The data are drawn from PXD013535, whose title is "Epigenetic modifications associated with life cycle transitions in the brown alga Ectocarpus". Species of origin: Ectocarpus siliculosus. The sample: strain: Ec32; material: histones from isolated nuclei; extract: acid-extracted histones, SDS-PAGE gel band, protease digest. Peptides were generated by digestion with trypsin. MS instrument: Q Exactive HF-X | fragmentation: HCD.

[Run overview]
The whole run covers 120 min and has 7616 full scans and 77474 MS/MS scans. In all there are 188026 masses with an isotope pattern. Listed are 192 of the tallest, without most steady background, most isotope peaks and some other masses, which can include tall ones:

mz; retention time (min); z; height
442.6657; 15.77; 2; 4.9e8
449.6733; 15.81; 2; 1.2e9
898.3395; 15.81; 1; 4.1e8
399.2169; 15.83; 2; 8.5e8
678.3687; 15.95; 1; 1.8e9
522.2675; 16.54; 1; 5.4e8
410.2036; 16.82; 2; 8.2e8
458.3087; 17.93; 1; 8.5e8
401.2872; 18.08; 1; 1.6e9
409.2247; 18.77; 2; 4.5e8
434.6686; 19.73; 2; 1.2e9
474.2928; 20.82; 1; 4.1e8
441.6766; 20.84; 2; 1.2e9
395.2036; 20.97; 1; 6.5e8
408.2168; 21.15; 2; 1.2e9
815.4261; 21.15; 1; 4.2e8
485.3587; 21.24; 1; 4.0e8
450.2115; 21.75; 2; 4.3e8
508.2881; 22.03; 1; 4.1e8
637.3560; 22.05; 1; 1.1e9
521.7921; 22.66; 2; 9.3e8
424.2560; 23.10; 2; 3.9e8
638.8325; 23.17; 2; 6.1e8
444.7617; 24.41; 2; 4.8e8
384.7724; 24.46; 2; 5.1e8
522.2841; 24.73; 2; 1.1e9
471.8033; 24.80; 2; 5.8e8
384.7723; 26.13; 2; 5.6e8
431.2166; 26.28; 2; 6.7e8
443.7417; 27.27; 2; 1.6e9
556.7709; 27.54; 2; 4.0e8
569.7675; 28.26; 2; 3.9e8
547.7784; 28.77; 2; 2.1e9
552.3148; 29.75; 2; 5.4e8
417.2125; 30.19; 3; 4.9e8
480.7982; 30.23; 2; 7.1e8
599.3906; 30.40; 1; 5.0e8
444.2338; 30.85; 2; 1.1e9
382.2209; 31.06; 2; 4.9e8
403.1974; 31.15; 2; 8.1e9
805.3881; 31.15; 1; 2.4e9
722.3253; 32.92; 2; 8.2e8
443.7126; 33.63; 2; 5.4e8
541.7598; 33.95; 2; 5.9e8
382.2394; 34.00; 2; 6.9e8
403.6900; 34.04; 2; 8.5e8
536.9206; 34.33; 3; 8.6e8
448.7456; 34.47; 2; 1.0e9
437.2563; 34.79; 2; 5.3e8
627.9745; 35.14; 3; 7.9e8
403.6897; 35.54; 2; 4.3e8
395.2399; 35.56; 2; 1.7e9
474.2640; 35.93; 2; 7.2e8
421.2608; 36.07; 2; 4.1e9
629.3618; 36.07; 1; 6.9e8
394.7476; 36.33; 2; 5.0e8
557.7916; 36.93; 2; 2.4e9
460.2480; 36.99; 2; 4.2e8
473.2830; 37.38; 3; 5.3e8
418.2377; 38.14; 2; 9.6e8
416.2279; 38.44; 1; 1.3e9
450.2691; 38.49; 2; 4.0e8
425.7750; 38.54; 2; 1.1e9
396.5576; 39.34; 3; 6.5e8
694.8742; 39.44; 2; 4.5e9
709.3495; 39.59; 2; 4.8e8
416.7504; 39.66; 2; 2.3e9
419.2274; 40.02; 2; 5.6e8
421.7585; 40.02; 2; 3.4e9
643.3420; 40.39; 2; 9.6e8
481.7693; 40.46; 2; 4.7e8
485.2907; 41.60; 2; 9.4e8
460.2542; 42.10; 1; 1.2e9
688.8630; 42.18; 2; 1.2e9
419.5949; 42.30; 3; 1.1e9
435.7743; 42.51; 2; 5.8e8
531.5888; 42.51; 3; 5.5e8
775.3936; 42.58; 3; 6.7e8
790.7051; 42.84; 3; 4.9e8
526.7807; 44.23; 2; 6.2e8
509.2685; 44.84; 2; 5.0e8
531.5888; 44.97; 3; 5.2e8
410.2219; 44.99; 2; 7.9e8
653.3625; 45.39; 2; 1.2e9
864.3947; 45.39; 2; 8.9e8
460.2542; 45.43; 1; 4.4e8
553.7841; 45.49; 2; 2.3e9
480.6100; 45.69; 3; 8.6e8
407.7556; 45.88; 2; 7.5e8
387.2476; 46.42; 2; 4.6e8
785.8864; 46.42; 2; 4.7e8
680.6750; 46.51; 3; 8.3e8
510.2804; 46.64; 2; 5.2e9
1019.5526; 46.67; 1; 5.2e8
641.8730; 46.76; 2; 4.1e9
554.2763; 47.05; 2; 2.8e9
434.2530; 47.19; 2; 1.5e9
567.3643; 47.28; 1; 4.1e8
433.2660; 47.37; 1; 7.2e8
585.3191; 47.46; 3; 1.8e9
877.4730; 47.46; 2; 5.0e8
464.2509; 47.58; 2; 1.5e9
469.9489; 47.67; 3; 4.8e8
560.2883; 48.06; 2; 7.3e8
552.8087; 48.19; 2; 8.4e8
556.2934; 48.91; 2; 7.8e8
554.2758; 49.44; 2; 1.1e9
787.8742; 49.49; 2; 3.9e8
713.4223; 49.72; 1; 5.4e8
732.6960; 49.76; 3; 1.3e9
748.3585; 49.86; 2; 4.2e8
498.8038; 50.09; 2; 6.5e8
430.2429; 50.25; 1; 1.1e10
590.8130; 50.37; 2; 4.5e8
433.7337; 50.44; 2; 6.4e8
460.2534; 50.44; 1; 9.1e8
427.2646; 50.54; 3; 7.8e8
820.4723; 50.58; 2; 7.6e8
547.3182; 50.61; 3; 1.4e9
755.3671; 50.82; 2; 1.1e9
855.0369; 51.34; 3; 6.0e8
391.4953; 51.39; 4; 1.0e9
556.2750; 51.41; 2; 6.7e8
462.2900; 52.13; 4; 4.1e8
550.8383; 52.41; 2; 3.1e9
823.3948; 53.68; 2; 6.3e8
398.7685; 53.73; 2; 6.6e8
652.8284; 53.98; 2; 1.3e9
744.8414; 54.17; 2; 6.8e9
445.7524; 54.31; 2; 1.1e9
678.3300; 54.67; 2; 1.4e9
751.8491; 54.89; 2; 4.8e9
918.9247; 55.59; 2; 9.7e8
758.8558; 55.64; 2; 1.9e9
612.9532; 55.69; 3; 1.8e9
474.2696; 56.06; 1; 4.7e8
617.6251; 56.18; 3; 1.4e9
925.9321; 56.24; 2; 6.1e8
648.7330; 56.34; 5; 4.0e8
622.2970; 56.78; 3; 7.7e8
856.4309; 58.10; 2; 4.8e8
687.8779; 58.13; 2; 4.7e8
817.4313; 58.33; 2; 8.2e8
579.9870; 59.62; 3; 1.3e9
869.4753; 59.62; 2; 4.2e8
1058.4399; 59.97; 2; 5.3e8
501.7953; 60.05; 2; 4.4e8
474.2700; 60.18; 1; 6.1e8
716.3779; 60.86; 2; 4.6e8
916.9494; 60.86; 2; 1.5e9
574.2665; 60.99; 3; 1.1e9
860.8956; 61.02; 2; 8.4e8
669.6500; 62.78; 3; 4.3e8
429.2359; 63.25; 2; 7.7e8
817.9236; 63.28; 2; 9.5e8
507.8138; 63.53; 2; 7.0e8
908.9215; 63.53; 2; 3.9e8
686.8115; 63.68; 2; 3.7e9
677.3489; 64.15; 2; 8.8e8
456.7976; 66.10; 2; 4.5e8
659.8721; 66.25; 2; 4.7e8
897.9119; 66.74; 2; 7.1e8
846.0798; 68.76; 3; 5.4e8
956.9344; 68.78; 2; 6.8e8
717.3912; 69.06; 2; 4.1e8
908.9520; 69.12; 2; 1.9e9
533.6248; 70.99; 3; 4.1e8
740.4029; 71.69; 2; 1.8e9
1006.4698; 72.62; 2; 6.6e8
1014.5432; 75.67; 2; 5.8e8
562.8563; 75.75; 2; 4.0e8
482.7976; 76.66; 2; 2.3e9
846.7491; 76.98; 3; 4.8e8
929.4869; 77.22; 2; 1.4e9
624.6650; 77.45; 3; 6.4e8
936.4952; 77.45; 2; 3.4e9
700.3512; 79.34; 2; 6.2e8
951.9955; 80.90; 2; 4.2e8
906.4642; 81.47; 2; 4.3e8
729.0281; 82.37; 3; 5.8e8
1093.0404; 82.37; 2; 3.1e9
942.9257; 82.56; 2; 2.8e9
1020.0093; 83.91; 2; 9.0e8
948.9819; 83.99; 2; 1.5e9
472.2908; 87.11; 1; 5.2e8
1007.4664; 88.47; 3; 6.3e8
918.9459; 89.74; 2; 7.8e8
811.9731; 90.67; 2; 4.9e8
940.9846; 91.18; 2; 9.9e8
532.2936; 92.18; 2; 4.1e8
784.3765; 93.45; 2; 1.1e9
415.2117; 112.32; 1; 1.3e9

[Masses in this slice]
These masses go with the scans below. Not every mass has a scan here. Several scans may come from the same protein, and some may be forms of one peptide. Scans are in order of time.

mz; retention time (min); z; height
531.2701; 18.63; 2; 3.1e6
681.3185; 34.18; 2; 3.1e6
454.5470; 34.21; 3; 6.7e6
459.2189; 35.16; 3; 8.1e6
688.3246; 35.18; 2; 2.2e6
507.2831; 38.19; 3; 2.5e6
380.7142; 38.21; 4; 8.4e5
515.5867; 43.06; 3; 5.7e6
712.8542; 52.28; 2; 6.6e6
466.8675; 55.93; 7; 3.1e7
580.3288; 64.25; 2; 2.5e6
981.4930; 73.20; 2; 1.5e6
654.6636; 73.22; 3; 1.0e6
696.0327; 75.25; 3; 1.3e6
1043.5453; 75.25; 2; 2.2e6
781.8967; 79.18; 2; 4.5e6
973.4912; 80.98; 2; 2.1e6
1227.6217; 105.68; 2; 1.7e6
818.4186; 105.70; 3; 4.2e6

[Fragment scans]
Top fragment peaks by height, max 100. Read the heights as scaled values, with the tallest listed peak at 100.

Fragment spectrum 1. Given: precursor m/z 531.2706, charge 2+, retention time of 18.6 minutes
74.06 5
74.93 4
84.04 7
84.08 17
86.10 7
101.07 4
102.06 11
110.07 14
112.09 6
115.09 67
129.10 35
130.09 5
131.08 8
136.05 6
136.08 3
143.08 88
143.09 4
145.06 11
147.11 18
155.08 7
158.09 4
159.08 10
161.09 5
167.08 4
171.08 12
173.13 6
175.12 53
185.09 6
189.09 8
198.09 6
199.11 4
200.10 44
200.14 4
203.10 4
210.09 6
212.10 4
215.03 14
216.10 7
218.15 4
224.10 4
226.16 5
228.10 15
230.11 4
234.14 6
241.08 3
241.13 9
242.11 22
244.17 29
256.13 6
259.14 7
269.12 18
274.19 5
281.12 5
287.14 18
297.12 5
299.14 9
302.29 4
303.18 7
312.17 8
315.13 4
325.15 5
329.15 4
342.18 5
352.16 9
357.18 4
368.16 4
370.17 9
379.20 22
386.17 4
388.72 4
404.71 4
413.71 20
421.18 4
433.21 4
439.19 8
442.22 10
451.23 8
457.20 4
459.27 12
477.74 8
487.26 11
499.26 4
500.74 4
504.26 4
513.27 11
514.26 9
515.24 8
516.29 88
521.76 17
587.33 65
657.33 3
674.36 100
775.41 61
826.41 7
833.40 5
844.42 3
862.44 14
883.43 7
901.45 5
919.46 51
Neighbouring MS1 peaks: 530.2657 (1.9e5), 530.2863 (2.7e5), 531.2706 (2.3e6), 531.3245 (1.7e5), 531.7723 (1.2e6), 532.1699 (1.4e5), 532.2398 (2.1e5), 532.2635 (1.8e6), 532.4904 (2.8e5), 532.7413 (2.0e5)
Rank 1: AAGSTSAGGQVR
How sure: 99%
What each peak is: 74.06 [imm T], 84.04 [imm Q-NH3], 101.07 [imm Q], 112.09 [imm R-NH3], 115.09 [a2], 131.08 [int SA-CO], 143.08 [b2], 145.06 [int GS], 158.09 [y1-NH3], 159.08 [int SA], 161.09 [int ST-CO], 171.08 [int ST-H2O], 175.12 [y1], 189.09 [int ST], 198.09 [int AGS-H2O], 200.10 [b3], 216.10 [int AGS], 259.14 [a4], 269.12 [b4-H2O], 274.19 [y2], 287.14 [b4], 342.18 [int GGQV], 379.20 [y8-H2O²⁺], 451.23 [y10-H2O²⁺], 457.20 [b6-H2O], 459.27 [y4], 499.26 [y5-NH3], 516.29 [y5], 587.33 [y6], 657.33 [y7-NH3], 674.36 [y7], 775.41 [y8], 844.42 [y9-H2O], 862.44 [y9], 901.45 [y10-H2O], 919.46 [y10]

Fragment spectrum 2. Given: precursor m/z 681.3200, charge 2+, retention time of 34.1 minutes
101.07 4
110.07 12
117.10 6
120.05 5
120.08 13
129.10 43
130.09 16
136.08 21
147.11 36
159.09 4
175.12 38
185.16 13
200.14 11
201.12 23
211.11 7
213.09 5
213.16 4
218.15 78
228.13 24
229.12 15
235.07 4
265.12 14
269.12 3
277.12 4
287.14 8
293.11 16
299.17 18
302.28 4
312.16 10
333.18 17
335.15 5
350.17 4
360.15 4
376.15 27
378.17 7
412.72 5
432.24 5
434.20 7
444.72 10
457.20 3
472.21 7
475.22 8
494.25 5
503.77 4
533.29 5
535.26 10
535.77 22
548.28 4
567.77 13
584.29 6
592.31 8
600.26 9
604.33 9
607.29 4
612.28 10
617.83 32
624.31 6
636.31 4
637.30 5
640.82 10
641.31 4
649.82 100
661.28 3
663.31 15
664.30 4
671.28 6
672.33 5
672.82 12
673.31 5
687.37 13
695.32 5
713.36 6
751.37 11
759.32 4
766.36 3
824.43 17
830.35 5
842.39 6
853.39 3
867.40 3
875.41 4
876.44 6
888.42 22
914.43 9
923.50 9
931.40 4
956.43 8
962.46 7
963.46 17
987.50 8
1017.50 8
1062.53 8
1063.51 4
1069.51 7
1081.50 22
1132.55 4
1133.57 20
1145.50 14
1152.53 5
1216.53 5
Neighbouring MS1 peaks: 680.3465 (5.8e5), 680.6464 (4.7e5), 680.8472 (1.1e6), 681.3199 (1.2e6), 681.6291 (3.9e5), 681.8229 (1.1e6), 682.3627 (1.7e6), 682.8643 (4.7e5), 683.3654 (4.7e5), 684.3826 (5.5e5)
Rank 1: YELNEIQHC[Carbamidomethyl]R
How sure: 90%
What each peak is: 101.07 [imm Q], 110.07 [imm H], 136.08 [imm Y], 175.12 [y1], 265.12 [a2], 293.11 [b2], 335.15 [y2], 472.21 [y3], 535.26 [y8²⁺], 600.26 [y4], 713.36 [y5], 842.39 [y6], 956.43 [y7], 1069.51 [y8]

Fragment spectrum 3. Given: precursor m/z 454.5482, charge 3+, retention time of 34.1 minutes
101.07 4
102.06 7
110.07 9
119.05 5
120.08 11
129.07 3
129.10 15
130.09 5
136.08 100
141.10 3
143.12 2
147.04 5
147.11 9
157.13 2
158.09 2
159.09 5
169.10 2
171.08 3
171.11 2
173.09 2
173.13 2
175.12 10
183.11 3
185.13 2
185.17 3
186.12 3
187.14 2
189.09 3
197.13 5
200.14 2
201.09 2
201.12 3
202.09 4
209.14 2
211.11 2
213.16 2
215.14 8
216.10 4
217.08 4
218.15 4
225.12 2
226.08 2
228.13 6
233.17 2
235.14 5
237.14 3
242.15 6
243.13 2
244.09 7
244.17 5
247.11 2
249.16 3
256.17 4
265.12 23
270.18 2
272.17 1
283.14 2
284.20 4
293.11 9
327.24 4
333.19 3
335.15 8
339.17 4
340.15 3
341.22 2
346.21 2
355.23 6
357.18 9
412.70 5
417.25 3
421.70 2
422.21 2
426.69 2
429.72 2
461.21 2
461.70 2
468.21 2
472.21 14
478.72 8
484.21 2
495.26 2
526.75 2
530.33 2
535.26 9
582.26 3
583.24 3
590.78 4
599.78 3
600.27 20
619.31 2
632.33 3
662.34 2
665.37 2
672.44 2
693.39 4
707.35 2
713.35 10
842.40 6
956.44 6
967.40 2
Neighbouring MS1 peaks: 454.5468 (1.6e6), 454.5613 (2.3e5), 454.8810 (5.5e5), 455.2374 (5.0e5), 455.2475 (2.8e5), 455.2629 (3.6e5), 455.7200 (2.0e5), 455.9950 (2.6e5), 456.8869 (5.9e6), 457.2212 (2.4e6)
Same neutral mass as scan 2, at another charge and at about the same time. Recurring here: that scan's y1, y2, y3, y4, y5, y6, y7 and y8²⁺.
Rank 1: YELNEIQHC[Carbamidomethyl]R
How sure: 99%
What each peak is: 101.07 [imm Q], 102.06 [imm E], 110.07 [imm H], 136.08 [imm Y], 158.09 [y1-NH3], 175.12 [y1], 200.14 [int LN-CO], 215.14 [int EL-CO], 216.10 [int NE-CO], 225.12 [int EL-H2O], 226.08 [int NE-H2O], 228.13 [int LN], 242.15 [int IQ], 243.13 [int EL], 244.09 [int NE], 265.12 [a2], 293.11 [b2], 335.15 [y2], 357.18 [y5²⁺], 412.70 [y6-H2O²⁺], 421.70 [y6²⁺], 472.21 [y3], 478.72 [y7²⁺], 526.75 [y8-NH3²⁺], 535.26 [y8²⁺], 583.24 [y4-NH3], 590.78 [y9-H2O²⁺], 599.78 [y9²⁺], 600.27 [y4], 713.35 [y5], 842.40 [y6], 956.44 [y7]
Likely interfering peptide: TDYLAGAAK, 2+, precursor 455.24. Ions: 147.11 [y1], 217.08 [b2], 218.15 [y2], 346.21 [y4], 417.25 [y5], 530.33 [y6], 693.39 [y7]

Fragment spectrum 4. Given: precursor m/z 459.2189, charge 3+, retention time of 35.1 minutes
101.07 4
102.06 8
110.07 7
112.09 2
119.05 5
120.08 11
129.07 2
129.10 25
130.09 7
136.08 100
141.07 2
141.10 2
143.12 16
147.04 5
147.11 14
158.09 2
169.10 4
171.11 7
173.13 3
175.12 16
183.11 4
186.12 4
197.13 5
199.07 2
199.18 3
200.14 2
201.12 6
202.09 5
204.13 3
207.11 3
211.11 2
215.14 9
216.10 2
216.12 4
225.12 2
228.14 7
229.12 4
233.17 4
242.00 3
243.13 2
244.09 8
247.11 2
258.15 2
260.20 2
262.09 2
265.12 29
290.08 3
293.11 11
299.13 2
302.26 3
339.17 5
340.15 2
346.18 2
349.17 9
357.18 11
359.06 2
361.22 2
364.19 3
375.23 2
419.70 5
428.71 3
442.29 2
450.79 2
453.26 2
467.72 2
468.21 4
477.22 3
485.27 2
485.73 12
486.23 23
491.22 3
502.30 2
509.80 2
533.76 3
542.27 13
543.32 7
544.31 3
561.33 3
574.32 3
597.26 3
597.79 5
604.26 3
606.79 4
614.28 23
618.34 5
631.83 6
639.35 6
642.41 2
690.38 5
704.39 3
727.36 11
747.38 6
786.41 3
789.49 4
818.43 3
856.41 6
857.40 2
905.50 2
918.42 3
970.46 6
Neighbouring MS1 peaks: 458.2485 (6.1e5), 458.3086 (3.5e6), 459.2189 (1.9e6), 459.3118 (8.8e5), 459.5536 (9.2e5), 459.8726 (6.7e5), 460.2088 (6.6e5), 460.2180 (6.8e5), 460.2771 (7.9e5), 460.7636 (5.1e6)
Relative to scan 2, the neutral mass is about 14.01 Da heavier. Shared peaks include that scan's b2 and y1. Shifted by that mass: that scan's y2 to 349.17, y3 to 486.23, y4 to 614.28, y5 to 727.36, y6 to 856.41.
Rank 1: YELNEIQHC[Propionamide]R
How sure: 90%
What each peak is: 101.07 [imm Q], 102.06 [imm E], 110.07 [imm H], 112.09 [imm R-NH3], 136.08 [imm Y], 158.09 [y1-NH3], 175.12 [y1], 200.14 [int LN-CO], 215.14 [int EL-CO], 216.10 [int NE-CO], 225.12 [int EL-H2O], 228.14 [int LN], 243.13 [int EL], 244.09 [int NE], 265.12 [a2], 293.11 [b2], 299.13 [y4-NH3²⁺], 339.17 [int ELN-H2O], 349.17 [y2], 357.18 [int ELN], 364.19 [y5²⁺], 419.70 [y6-H2O²⁺], 428.71 [y6²⁺], 468.21 [y3-H2O], 477.22 [y7-NH3²⁺], 485.73 [y7²⁺], 486.23 [y3], 533.76 [y8-NH3²⁺], 542.27 [y8²⁺], 597.26 [y4-NH3], 597.79 [y9-H2O²⁺], 606.79 [y9²⁺], 614.28 [y4], 727.36 [y5], 856.41 [y6], 970.46 [y7]

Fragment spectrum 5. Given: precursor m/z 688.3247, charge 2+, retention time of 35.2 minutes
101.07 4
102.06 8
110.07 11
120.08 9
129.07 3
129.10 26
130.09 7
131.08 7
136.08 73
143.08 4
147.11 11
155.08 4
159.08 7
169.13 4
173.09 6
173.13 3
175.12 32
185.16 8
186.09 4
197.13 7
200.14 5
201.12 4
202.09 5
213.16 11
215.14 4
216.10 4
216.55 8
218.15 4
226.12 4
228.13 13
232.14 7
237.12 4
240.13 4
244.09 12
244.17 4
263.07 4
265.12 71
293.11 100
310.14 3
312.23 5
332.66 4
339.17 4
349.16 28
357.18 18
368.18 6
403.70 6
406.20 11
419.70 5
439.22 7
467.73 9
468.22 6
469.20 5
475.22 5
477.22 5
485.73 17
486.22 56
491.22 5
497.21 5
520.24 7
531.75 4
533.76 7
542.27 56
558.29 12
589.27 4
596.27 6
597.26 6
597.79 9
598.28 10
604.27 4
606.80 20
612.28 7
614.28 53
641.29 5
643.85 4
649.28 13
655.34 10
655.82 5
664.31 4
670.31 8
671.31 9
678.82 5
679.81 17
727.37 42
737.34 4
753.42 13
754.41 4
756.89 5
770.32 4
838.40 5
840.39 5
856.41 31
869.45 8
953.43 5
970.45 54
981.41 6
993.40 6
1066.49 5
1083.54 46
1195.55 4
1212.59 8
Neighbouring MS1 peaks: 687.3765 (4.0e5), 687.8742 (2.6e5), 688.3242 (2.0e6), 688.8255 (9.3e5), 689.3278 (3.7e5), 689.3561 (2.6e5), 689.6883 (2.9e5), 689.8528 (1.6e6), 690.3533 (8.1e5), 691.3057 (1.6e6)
Same neutral mass as scan 4, in a different charge state and at about the same time. The peaks in common include scan 4's y3, y4, y5, y6, y7, y7²⁺, y8²⁺ and y9²⁺.
Rank 1: YELNEIQHC[Propionamide]R
How sure: 90%
What each peak is: 101.07 [imm Q], 102.06 [imm E], 110.07 [imm H], 136.08 [imm Y], 175.12 [y1], 200.14 [int LN-CO], 216.10 [int NE-CO], 228.13 [int LN], 244.09 [int NE], 265.12 [a2], 293.11 [b2], 339.17 [int ELN-H2O], 349.16 [y2], 357.18 [int ELN], 406.20 [b3], 419.70 [y6-H2O²⁺], 468.22 [y3-H2O], 469.20 [y3-NH3], 477.22 [y7-NH3²⁺], 485.73 [y7²⁺], 486.22 [y3], 520.24 [b4], 533.76 [y8-NH3²⁺], 542.27 [y8²⁺], 596.27 [y4-H2O], 597.26 [y4-NH3], 597.79 [y9-H2O²⁺], 598.28 [y9-NH3²⁺], 606.80 [y9²⁺], 614.28 [y4], 649.28 [b5], 679.81 [precursor-NH3²⁺], 727.37 [y5], 838.40 [y6-H2O], 856.41 [y6], 953.43 [y7-NH3], 970.45 [y7], 1083.54 [y8], 1195.55 [y9-NH3]

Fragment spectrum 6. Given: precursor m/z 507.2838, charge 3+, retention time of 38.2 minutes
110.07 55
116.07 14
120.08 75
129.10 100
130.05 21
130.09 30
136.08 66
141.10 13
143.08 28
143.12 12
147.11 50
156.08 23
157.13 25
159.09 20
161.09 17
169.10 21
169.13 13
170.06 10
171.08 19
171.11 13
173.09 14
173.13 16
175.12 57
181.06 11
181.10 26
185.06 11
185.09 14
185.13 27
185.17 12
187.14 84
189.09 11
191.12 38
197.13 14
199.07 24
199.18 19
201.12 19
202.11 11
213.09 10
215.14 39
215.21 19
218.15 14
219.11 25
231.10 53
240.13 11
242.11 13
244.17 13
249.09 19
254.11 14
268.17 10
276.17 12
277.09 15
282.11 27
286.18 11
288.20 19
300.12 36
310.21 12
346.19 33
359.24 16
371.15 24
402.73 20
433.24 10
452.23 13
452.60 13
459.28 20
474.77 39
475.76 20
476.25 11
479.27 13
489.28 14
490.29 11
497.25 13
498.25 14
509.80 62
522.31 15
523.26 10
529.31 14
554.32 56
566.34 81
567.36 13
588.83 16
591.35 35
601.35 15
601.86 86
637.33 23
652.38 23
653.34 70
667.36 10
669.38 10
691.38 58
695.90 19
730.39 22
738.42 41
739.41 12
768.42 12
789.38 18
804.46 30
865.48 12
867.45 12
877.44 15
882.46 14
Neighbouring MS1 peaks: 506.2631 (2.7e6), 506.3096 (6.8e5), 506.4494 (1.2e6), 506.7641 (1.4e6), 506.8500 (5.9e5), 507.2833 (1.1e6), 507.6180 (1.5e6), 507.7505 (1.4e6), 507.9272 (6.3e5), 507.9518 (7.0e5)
Rank 1: [Acetyl]-SSTALTILHGGHRK
How sure: 99%
What each peak is: 110.07 [imm H], 129.10 [y1-H2O], 130.05 [b1], 130.09 [y1-NH3], 147.11 [y1], 189.09 [a2], 199.07 [b2-H2O], 268.17 [int TAL-H2O], 286.18 [int TAL], 300.12 [b3-H2O], 346.19 [y6²⁺], 371.15 [b4-H2O], 402.73 [y7²⁺], 459.28 [y8²⁺], 474.77 [b9-H2O²⁺], 509.80 [y9²⁺], 554.32 [y5], 566.34 [y10²⁺], 601.86 [y11²⁺], 652.38 [y12²⁺], 691.38 [y6], 695.90 [y13²⁺], 804.46 [y7]

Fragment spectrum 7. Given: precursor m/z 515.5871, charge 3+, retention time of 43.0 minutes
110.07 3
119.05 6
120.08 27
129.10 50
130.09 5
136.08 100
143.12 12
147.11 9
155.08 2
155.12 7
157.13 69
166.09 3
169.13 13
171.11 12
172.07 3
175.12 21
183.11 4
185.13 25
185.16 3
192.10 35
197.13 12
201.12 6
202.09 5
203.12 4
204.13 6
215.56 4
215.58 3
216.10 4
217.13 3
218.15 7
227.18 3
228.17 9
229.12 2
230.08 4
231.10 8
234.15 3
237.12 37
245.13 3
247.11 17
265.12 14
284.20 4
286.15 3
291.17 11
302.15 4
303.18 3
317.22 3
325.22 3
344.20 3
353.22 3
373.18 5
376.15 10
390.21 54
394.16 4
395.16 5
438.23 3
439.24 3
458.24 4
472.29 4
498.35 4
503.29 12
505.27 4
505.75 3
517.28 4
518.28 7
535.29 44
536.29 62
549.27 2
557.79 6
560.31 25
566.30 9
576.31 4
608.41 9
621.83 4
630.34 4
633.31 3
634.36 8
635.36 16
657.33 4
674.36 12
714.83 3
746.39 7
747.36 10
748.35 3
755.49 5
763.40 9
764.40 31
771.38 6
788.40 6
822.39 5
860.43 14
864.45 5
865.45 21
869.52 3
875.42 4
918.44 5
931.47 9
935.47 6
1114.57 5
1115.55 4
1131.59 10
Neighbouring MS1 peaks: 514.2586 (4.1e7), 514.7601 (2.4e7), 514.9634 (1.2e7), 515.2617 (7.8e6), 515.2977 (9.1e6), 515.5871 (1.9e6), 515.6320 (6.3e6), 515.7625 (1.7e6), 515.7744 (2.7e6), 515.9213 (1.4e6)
Rank 1: none found
Several fragments fit a peptide of similar m/z: AIVKPVFNNGISQR, 3+, precursor 514.96. Ions: 175.12 [y1], 185.13 [b2], 284.20 [b3], 303.18 [y2], 390.21 [y3], 503.29 [y4], 560.31 [y5], 608.41 [b6], 674.36 [y6], 755.49 [b7], 788.40 [y7], 935.47 [y8], 1131.59 [y10]

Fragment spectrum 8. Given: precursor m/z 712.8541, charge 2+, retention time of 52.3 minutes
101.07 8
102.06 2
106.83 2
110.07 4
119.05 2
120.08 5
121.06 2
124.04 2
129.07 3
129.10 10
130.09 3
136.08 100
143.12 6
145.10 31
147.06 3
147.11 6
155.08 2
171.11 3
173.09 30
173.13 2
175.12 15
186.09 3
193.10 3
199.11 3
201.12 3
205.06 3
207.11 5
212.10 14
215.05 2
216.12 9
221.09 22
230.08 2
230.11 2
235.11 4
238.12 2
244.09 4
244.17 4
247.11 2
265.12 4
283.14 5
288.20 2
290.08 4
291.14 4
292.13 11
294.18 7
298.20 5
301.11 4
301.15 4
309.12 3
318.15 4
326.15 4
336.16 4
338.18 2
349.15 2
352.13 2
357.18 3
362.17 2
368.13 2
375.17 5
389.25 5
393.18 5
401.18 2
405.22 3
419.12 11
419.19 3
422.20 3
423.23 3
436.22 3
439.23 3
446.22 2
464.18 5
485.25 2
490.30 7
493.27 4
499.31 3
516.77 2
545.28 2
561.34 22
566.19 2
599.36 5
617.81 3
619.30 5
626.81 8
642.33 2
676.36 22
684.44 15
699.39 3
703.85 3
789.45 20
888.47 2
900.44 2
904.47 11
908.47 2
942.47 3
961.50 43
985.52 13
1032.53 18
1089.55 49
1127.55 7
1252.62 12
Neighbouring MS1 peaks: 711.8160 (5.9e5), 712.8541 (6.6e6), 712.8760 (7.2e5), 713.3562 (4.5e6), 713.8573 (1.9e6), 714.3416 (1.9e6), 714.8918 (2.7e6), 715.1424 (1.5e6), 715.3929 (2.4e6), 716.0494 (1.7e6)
Rank 1: TAYGAGDLDATTLR
How sure: 99%
What each peak is: 101.07 [int GA-CO], 129.07 [int GA], 136.08 [imm Y], 145.10 [a2], 155.08 [b2-H2O], 173.09 [b2], 175.12 [y1], 186.09 [int GAG], 193.10 [int YG-CO], 207.11 [int AY-CO], 221.09 [int YG], 235.11 [int AY], 244.09 [int AGD], 288.20 [y2], 292.13 [int AYG], 301.11 [int GAGD], 318.15 [b3-H2O], 336.16 [b3], 349.15 [int YGAG], 357.18 [int AGDL], 375.17 [b4-H2O], 389.25 [y3], 393.18 [b4], 490.30 [y4], 516.77 [y10²⁺], 545.28 [y11²⁺], 561.34 [y5], 617.81 [y12-H2O²⁺], 626.81 [y12²⁺], 676.36 [y6], 703.85 [precursor-H2O²⁺], 789.45 [y7], 904.47 [y8], 961.50 [y9], 1032.53 [y10], 1089.55 [y11], 1252.62 [y12]

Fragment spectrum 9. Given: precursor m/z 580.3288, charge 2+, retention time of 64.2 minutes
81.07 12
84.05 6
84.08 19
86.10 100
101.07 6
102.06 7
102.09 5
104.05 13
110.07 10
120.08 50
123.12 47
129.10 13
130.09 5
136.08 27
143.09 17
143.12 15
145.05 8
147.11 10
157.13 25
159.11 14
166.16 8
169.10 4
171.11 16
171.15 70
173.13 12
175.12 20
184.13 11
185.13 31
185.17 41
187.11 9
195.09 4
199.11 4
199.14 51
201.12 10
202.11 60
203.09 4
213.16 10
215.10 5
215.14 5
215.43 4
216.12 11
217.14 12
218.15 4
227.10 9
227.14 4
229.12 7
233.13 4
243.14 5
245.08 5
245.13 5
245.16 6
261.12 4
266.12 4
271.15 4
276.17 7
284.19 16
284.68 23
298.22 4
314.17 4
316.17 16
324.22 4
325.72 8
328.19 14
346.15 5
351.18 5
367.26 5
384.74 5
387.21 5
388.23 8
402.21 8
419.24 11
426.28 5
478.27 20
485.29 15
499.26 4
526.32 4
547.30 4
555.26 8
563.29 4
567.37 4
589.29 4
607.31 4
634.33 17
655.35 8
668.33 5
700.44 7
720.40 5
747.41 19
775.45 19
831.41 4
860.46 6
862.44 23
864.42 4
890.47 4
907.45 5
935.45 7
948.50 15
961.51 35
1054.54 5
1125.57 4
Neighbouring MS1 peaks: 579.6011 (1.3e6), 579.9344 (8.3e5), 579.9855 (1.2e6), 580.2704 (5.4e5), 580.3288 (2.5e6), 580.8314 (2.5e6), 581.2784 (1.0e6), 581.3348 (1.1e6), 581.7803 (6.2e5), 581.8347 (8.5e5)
Rank 1: VVVDLSQPFR
How sure: 99%
What each peak is: 84.05 [imm Q-NH3], 86.10 [imm L/I], 101.07 [imm Q], 120.08 [imm F], 171.15 [a2], 175.12 [y1], 199.14 [b2], 298.22 [b3], 314.17 [int VVD], 328.19 [int VDL], 402.21 [y3-NH3], 419.24 [y3], 526.32 [b5], 547.30 [y4], 634.33 [y5], 862.44 [y7], 961.51 [y8]
Likely interfering peptide: IAMLAIAGHLTQQNTR, 3+, precursor 579.99. Ions: 185.13 [b2], 276.17 [y2], 316.17 [b3], 860.46 [y7], 1054.54 [y9], 1125.57 [y10]

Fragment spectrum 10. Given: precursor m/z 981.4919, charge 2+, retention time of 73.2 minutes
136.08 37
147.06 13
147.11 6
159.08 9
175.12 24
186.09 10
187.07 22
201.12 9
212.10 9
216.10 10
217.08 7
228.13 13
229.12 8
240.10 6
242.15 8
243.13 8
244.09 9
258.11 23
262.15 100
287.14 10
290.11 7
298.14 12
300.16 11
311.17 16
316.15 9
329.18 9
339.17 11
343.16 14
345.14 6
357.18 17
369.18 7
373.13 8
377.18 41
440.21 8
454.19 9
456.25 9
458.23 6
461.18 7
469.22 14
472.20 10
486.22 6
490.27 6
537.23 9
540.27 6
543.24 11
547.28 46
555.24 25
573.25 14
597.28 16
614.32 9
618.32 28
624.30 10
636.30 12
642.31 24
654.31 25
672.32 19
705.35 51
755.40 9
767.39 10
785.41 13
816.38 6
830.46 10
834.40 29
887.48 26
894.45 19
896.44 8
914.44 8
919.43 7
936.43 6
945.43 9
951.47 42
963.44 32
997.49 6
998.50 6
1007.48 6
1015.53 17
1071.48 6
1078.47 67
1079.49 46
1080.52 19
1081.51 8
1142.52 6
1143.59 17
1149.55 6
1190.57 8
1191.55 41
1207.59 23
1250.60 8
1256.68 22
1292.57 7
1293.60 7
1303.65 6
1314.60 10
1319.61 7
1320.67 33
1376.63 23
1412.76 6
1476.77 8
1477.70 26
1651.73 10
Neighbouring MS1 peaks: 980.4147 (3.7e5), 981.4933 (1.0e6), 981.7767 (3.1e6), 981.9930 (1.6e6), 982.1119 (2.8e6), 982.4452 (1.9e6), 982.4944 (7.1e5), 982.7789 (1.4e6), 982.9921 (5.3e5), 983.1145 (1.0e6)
Rank 1: GELDAGVLQQGPSLQFM[Oxidation]R
How sure: 99%
What each peak is: 159.08 [a2], 175.12 [y1], 187.07 [b2], 300.16 [b3], 458.23 [a5], 469.22 [y3], 486.22 [b5], 540.27 [y9²⁺], 543.24 [b6], 597.28 [y4], 614.32 [a7], 624.30 [b7-H2O], 642.31 [b7], 755.40 [b8], 887.48 [y8-CH4SO], 894.45 [y7], 951.47 [y8], 1015.53 [y9-CH4SO], 1143.59 [y10-CH4SO], 1190.57 [y10-NH3], 1207.59 [y10], 1256.68 [y11-CH4SO], 1303.65 [y11-NH3], 1320.67 [y11], 1412.76 [y13-CH4SO], 1476.77 [y13]

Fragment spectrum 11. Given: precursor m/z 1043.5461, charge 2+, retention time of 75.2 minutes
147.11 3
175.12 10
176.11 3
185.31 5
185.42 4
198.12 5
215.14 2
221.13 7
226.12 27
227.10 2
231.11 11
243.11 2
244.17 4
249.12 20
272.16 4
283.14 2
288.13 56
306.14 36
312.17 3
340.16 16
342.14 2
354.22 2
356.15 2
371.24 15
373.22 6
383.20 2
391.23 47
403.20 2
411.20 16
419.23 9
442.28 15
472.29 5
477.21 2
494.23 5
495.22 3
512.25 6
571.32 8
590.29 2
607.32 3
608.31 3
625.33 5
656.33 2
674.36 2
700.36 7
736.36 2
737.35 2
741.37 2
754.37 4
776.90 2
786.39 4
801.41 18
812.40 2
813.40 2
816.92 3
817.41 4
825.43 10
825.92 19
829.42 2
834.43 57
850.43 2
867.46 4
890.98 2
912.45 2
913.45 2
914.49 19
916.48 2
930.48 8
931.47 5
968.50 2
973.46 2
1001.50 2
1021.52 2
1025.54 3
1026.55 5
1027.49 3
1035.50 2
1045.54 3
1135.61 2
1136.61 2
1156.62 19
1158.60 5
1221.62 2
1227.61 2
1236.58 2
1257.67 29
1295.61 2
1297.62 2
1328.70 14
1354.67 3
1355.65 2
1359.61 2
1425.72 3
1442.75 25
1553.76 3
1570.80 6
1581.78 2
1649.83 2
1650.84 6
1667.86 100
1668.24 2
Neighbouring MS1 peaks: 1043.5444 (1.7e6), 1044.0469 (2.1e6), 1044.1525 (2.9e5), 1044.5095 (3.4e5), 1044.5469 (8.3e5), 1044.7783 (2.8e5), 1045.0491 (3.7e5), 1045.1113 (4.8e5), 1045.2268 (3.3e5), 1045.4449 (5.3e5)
Rank 1: FTGIPQNATLELTEEAPVR
How sure: 99%
What each peak is: 175.12 [y1], 198.12 [int PQ-CO], 215.14 [int TL], 221.13 [a2], 226.12 [int PQ], 231.11 [b2-H2O], 243.11 [int QN], 249.12 [b2], 272.16 [int TGI], 288.13 [b3-H2O], 306.14 [b3], 340.16 [int PQN], 354.22 [y3-NH3], 371.24 [y3], 391.23 [a4], 411.20 [int PQNA], 419.23 [b4], 442.28 [y4], 512.25 [int PQNAT], 571.32 [y5], 625.33 [int PQNATL], 700.36 [y6], 776.90 [y14-H2O²⁺], 801.41 [y7], 825.43 [y15-H2O²⁺], 825.92 [y15-NH3²⁺], 829.42 [b8], 834.43 [y15²⁺], 890.98 [y16²⁺], 912.45 [b9-H2O], 913.45 [b9-H2O+i], 914.49 [y8], 1025.54 [b10-H2O], 1156.62 [y10], 1257.67 [y11], 1328.70 [y12], 1425.72 [y13-NH3], 1442.75 [y13], 1570.80 [y14], 1649.83 [y15-H2O], 1650.84 [y15-NH3], 1667.86 [y15]

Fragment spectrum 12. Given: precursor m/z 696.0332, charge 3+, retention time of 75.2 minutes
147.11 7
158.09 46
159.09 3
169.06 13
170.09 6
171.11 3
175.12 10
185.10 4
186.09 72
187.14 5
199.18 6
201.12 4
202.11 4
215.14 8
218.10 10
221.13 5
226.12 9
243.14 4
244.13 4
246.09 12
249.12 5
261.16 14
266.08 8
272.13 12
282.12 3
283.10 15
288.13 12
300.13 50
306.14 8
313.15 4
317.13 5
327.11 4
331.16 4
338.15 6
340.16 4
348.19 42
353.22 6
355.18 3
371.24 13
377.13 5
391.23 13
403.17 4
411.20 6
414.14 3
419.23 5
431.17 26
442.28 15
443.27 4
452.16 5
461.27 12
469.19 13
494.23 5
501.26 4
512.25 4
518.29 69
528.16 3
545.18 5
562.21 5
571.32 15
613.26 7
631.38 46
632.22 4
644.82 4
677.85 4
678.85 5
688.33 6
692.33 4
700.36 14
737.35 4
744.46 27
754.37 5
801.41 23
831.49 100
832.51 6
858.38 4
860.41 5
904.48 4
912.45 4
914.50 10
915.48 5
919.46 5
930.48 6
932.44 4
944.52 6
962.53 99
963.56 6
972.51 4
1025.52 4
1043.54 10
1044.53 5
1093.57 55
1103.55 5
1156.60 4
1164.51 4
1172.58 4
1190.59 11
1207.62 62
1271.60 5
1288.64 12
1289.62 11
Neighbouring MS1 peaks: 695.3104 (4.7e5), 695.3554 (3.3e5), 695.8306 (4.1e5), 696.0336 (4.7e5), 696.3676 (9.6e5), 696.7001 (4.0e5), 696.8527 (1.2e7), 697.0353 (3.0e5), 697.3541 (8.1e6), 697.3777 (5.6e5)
The same neutral mass as scan 11, in a different charge state and at about the same time. Shared peaks include that scan's y1, y3, y4, y5, y6, y7, y8 and y10.
Rank 1: FTGIPQNATLELTEEAPVR
How sure: 99%
What each peak is: 158.09 [y1-NH3], 175.12 [y1], 221.13 [a2], 249.12 [b2], 288.13 [b3-H2O], 306.14 [b3], 371.24 [y3], 391.23 [a4], 419.23 [b4], 442.28 [y4], 571.32 [y5], 700.36 [y6], 801.41 [y7], 912.45 [b9-H2O], 914.50 [y8], 930.48 [b9], 1025.52 [y9-H2O], 1043.54 [b10], 1156.60 [y10], 1172.58 [b11]

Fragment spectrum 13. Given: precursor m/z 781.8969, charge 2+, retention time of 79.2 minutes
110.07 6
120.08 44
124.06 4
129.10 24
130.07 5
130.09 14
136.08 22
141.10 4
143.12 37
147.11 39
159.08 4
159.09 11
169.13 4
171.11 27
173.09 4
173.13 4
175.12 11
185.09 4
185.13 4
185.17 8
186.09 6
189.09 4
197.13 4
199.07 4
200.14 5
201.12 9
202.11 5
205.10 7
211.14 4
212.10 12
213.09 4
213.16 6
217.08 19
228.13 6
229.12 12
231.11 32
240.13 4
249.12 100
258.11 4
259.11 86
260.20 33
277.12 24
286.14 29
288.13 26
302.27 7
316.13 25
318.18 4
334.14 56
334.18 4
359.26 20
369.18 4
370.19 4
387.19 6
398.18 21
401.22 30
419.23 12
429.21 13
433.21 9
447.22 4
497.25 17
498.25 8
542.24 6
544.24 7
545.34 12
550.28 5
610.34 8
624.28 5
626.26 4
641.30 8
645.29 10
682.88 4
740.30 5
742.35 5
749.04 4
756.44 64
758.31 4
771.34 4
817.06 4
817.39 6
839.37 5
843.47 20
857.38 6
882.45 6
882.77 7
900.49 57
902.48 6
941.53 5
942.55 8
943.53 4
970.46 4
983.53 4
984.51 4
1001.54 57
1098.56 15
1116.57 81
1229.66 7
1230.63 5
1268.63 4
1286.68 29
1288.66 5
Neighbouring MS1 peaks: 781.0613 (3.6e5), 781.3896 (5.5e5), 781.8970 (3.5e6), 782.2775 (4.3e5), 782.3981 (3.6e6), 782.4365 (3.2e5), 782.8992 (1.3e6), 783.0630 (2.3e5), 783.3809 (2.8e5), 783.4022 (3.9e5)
Rank 1: EFGLDTGSPNWVLK
How sure: 99%
What each peak is: 120.08 [imm F], 129.10 [y1-H2O], 130.09 [y1-NH3], 143.12 [int GL-CO], 147.11 [y1], 159.08 [int TG], 159.09 [imm W], 171.11 [int GL], 185.09 [int SP], 185.17 [int VL-CO], 189.09 [int DT-CO], 199.07 [int DT-H2O], 201.12 [int LD-CO], 205.10 [int FG], 212.10 [int PN], 213.16 [int VL], 217.08 [int DT], 229.12 [int LD], 249.12 [a2], 259.11 [b2-H2O], 260.20 [y2], 277.12 [b2], 286.14 [int GLD], 316.13 [b3-H2O], 318.18 [int FGL], 334.14 [b3], 359.26 [y3], 387.19 [int GLDT], 398.18 [int PNW], 419.23 [a4], 429.21 [b4-H2O], 433.21 [int FGLD], 447.22 [b4], 497.25 [int PNWV], 544.24 [b5-H2O], 545.34 [y4], 610.34 [int PNWVL], 645.29 [b6-H2O], 756.44 [y6], 843.47 [y7], 900.49 [y8], 983.53 [y9-H2O], 984.51 [y9-NH3], 1001.54 [y9], 1098.56 [y10-H2O], 1116.57 [y10], 1229.66 [y11], 1286.68 [y12]

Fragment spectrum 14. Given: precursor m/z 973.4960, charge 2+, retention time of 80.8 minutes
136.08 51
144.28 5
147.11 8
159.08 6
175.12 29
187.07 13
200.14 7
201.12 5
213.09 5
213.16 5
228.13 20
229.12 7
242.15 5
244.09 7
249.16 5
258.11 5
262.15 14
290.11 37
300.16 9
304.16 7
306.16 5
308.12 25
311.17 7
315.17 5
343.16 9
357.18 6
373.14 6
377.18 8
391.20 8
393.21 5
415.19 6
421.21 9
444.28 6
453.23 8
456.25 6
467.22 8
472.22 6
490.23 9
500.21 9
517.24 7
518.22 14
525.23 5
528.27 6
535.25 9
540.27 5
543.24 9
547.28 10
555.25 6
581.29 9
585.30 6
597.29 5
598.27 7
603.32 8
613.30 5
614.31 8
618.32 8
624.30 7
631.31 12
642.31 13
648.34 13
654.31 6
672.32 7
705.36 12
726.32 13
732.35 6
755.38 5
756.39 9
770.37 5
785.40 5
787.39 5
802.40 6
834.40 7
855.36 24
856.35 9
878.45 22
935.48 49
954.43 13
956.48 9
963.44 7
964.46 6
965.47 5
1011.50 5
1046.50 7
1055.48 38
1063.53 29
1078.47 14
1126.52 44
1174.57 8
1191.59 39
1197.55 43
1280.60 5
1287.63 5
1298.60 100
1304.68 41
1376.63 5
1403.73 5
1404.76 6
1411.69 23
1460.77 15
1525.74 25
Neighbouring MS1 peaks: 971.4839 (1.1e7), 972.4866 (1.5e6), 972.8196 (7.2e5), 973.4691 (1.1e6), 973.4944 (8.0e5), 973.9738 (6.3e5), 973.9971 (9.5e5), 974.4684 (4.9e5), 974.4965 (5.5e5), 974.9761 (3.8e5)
Relative to scan 10, this peptide measures about 15.99 Da lighter. The peaks in common include that scan's b2, b3, b6, b7, b8 and y1. Shifted by that mass: that scan's y3 to 453.23, y4 to 581.29, y7 to 878.45, y8 to 935.48, y10 to 1191.59.
Rank 1: GELDAGVLQQGPSLQFMR
How sure: 99%
What each peak is: 159.08 [a2], 175.12 [y1], 187.07 [b2], 228.13 [int AGV], 244.09 [int DAG], 300.16 [b3], 306.16 [y2], 343.16 [int DAGV], 357.18 [int LDAG], 415.19 [b4], 453.23 [y3], 525.23 [b6-H2O], 543.24 [b6], 581.29 [y4], 614.31 [a7], 624.30 [b7-H2O], 642.31 [b7], 755.38 [b8], 878.45 [y7], 935.48 [y8], 1011.50 [b10], 1046.50 [y9-NH3], 1063.53 [y9], 1174.57 [y10-NH3], 1191.59 [y10], 1304.68 [y11], 1403.73 [y12], 1460.77 [y13]
Likely interfering peptide: GSYLNITAATVEQMYER, 2+, precursor 973.47. Ions: 304.16 [y2], 308.12 [b3], 421.21 [b4], 467.22 [y3], 535.25 [b5], 598.27 [y4], 648.34 [b6], 726.32 [y5], 855.36 [y6], 954.43 [y7], 1055.48 [y8], 1126.52 [y9], 1197.55 [y10], 1298.60 [y11], 1411.69 [y12], 1525.74 [y13]

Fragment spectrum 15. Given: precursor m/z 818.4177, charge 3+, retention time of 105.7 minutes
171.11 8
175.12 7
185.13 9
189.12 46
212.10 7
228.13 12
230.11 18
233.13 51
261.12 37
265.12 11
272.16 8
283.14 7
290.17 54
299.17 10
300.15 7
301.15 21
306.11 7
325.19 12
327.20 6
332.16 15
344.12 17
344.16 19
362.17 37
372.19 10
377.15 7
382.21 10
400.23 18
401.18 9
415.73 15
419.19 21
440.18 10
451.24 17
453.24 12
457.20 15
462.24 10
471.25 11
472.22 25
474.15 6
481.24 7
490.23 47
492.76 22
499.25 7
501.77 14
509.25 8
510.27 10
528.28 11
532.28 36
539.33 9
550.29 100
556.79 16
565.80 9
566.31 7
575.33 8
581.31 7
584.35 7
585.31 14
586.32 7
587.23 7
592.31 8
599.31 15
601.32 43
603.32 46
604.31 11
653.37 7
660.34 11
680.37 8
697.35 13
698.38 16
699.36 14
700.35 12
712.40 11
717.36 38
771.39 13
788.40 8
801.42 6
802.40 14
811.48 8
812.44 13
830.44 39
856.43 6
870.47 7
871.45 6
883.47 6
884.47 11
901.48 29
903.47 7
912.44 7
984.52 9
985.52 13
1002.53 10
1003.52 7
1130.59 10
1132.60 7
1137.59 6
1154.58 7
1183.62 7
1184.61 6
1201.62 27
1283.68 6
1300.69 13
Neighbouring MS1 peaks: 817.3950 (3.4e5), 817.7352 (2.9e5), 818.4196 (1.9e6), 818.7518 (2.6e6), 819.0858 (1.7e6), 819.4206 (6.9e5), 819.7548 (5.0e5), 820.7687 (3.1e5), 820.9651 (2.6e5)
Rank 1: LAM[Oxidation]SAIGGIATQAVLNGGDFPYTGL
How sure: 99%
What each peak is: 171.11 [y2-H2O], 185.13 [b2], 189.12 [y2], 212.10 [int TQ-H2O], 228.13 [int LN], 230.11 [int TQ], 233.13 [int PY-CO], 261.12 [int PY], 265.12 [int YT], 272.16 [y3-H2O], 283.14 [int ATQ-H2O], 290.17 [y3], 299.17 [int QAV], 301.15 [int ATQ], 306.11 [int AM[Oxidation]S], 327.20 [int VLN], 332.16 [b3], 344.12 [int NGGD], 344.16 [int PYT-H2O], 362.17 [int PYT], 372.19 [int ATQA], 377.15 [int AM[Oxidation]SA], 419.19 [b4], 453.24 [y4], 462.24 [a5], 472.22 [b5-H2O], 490.23 [b5], 532.28 [y5-H2O], 550.29 [y5], 575.33 [a6], 585.31 [b6-H2O], 603.32 [b6], 660.34 [b7], 697.35 [y6], 699.36 [b8-H2O], 717.36 [b8], 812.44 [b9-H2O], 830.44 [b9], 883.47 [b10-H2O], 901.48 [b10], 984.52 [b11-H2O], 1002.53 [b11], 1130.59 [b12], 1183.62 [b13-H2O], 1184.61 [b13-NH3], 1201.62 [b13], 1283.68 [b14-NH3], 1300.69 [b14]

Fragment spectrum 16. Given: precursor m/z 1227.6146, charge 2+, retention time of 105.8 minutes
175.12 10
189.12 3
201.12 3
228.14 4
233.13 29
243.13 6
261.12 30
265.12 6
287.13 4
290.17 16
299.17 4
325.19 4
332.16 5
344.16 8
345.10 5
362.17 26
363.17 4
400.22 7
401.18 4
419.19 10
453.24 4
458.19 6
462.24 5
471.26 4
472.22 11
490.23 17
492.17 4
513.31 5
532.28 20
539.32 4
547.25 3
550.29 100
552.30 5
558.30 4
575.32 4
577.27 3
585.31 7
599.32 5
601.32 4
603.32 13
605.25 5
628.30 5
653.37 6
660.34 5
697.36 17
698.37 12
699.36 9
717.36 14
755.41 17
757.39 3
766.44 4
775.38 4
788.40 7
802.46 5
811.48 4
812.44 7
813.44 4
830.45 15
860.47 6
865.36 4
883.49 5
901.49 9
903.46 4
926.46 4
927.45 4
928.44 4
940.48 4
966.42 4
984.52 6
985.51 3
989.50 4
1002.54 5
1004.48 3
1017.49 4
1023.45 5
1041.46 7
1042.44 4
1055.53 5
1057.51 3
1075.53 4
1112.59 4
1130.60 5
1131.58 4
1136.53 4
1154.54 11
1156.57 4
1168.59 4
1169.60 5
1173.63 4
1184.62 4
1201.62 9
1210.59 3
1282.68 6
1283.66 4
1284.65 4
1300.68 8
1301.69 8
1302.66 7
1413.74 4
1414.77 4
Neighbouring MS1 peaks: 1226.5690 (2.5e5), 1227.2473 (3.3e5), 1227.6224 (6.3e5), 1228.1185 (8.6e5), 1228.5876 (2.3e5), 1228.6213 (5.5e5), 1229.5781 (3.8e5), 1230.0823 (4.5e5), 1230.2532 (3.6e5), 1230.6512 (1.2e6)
Against scan 15, this peptide measures about 0.98 Da heavier. Shared peaks include scan 15's b12, b13, b14, y2, y3, y4, y5 and y6.
Rank 1: LAM[Oxidation]SAIGGIATQAVLN[Deamidated]GGDFPYTGL
How sure: 95%
What each peak is: 189.12 [y2], 228.14 [int IGG], 233.13 [int PY-CO], 261.12 [int PY], 265.12 [int YT], 290.17 [y3], 299.17 [int QAV], 332.16 [b3], 344.16 [int PYT-H2O], 345.10 [int N[Deamidated]GGD], 362.17 [int PYT], 400.22 [int TQAV], 419.19 [b4], 453.24 [y4], 462.24 [a5], 472.22 [b5-H2O], 490.23 [b5], 532.28 [y5-H2O], 550.29 [y5], 575.32 [a6], 585.31 [b6-H2O], 603.32 [b6], 653.37 [b8-CH4SO], 660.34 [b7], 697.36 [y6], 699.36 [b8-H2O], 717.36 [b8], 812.44 [b9-H2O], 830.45 [b9], 901.49 [b10], 984.52 [b11-H2O], 1002.54 [b11], 1023.45 [y10-H2O], 1041.46 [y10], 1112.59 [b12-H2O], 1130.60 [b12], 1136.53 [y11-H2O], 1154.54 [y11], 1173.63 [a13], 1201.62 [b13], 1282.68 [b14-H2O], 1283.66 [b14-NH3], 1300.68 [b14], 1301.69 [b14+i]

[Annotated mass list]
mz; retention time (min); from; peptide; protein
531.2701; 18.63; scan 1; AAGSTSAGGQVR; TUG ubiquitin-like domain-containing protein (D7FT66)
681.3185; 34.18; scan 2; YELNEIQHC[Carbamidomethyl]R; LHCP49
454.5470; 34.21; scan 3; YELNEIQHC[Carbamidomethyl]R; LHCP49
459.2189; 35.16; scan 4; YELNEIQHC[Propionamide]R; LHCP49
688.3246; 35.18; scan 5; YELNEIQHC[Propionamide]R; LHCP49
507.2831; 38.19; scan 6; [Acetyl]-SSTALTILHGGHRK; TUG ubiquitin-like domain-containing protein (D7FT66)
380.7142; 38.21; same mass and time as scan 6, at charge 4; [Acetyl]-SSTALTILHGGHRK; TUG ubiquitin-like domain-containing protein (D7FT66)
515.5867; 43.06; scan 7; unknown; -
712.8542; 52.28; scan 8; TAYGAGDLDATTLR; TUG ubiquitin-like domain-containing protein (D7FT66)
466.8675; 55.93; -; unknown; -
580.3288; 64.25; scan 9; VVVDLSQPFR; TUG ubiquitin-like domain-containing protein (D7FT66)
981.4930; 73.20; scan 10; GELDAGVLQQGPSLQFM[Oxidation]R; TUG ubiquitin-like domain-containing protein (D7FT66)
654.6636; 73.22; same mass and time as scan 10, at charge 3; GELDAGVLQQGPSLQFM[Oxidation]R; TUG ubiquitin-like domain-containing protein (D7FT66)
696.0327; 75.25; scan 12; FTGIPQNATLELTEEAPVR; TUG ubiquitin-like domain-containing protein (D7FT66)
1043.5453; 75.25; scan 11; FTGIPQNATLELTEEAPVR; TUG ubiquitin-like domain-containing protein (D7FT66)
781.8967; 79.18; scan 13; EFGLDTGSPNWVLK; TUG ubiquitin-like domain-containing protein (D7FT66)
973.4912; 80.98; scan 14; GELDAGVLQQGPSLQFMR; TUG ubiquitin-like domain-containing protein (D7FT66)
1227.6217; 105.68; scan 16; LAM[Oxidation]SAIGGIATQAVLN[Deamidated]GGDFPYTGL; LHCP49
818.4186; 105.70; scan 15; LAM[Oxidation]SAIGGIATQAVLNGGDFPYTGL; LHCP49

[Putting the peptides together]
- Scans 1, 6, 8, 9, 10, 11, 12, 13 and 14: 7 peptides of TUG ubiquitin-like domain-containing protein (Esi_0245_0032, D7FT66). These scans cover residues 2-15, 35-48, 52-80, 83-94 and 126-157 of its 233 residues.
- Scans 2, 3, 4, 5, 15 and 16: 2 peptides of Light harvesting complex protein (LHCP49, D7G3A4). These scans cover residues 202-236 of its 236 residues.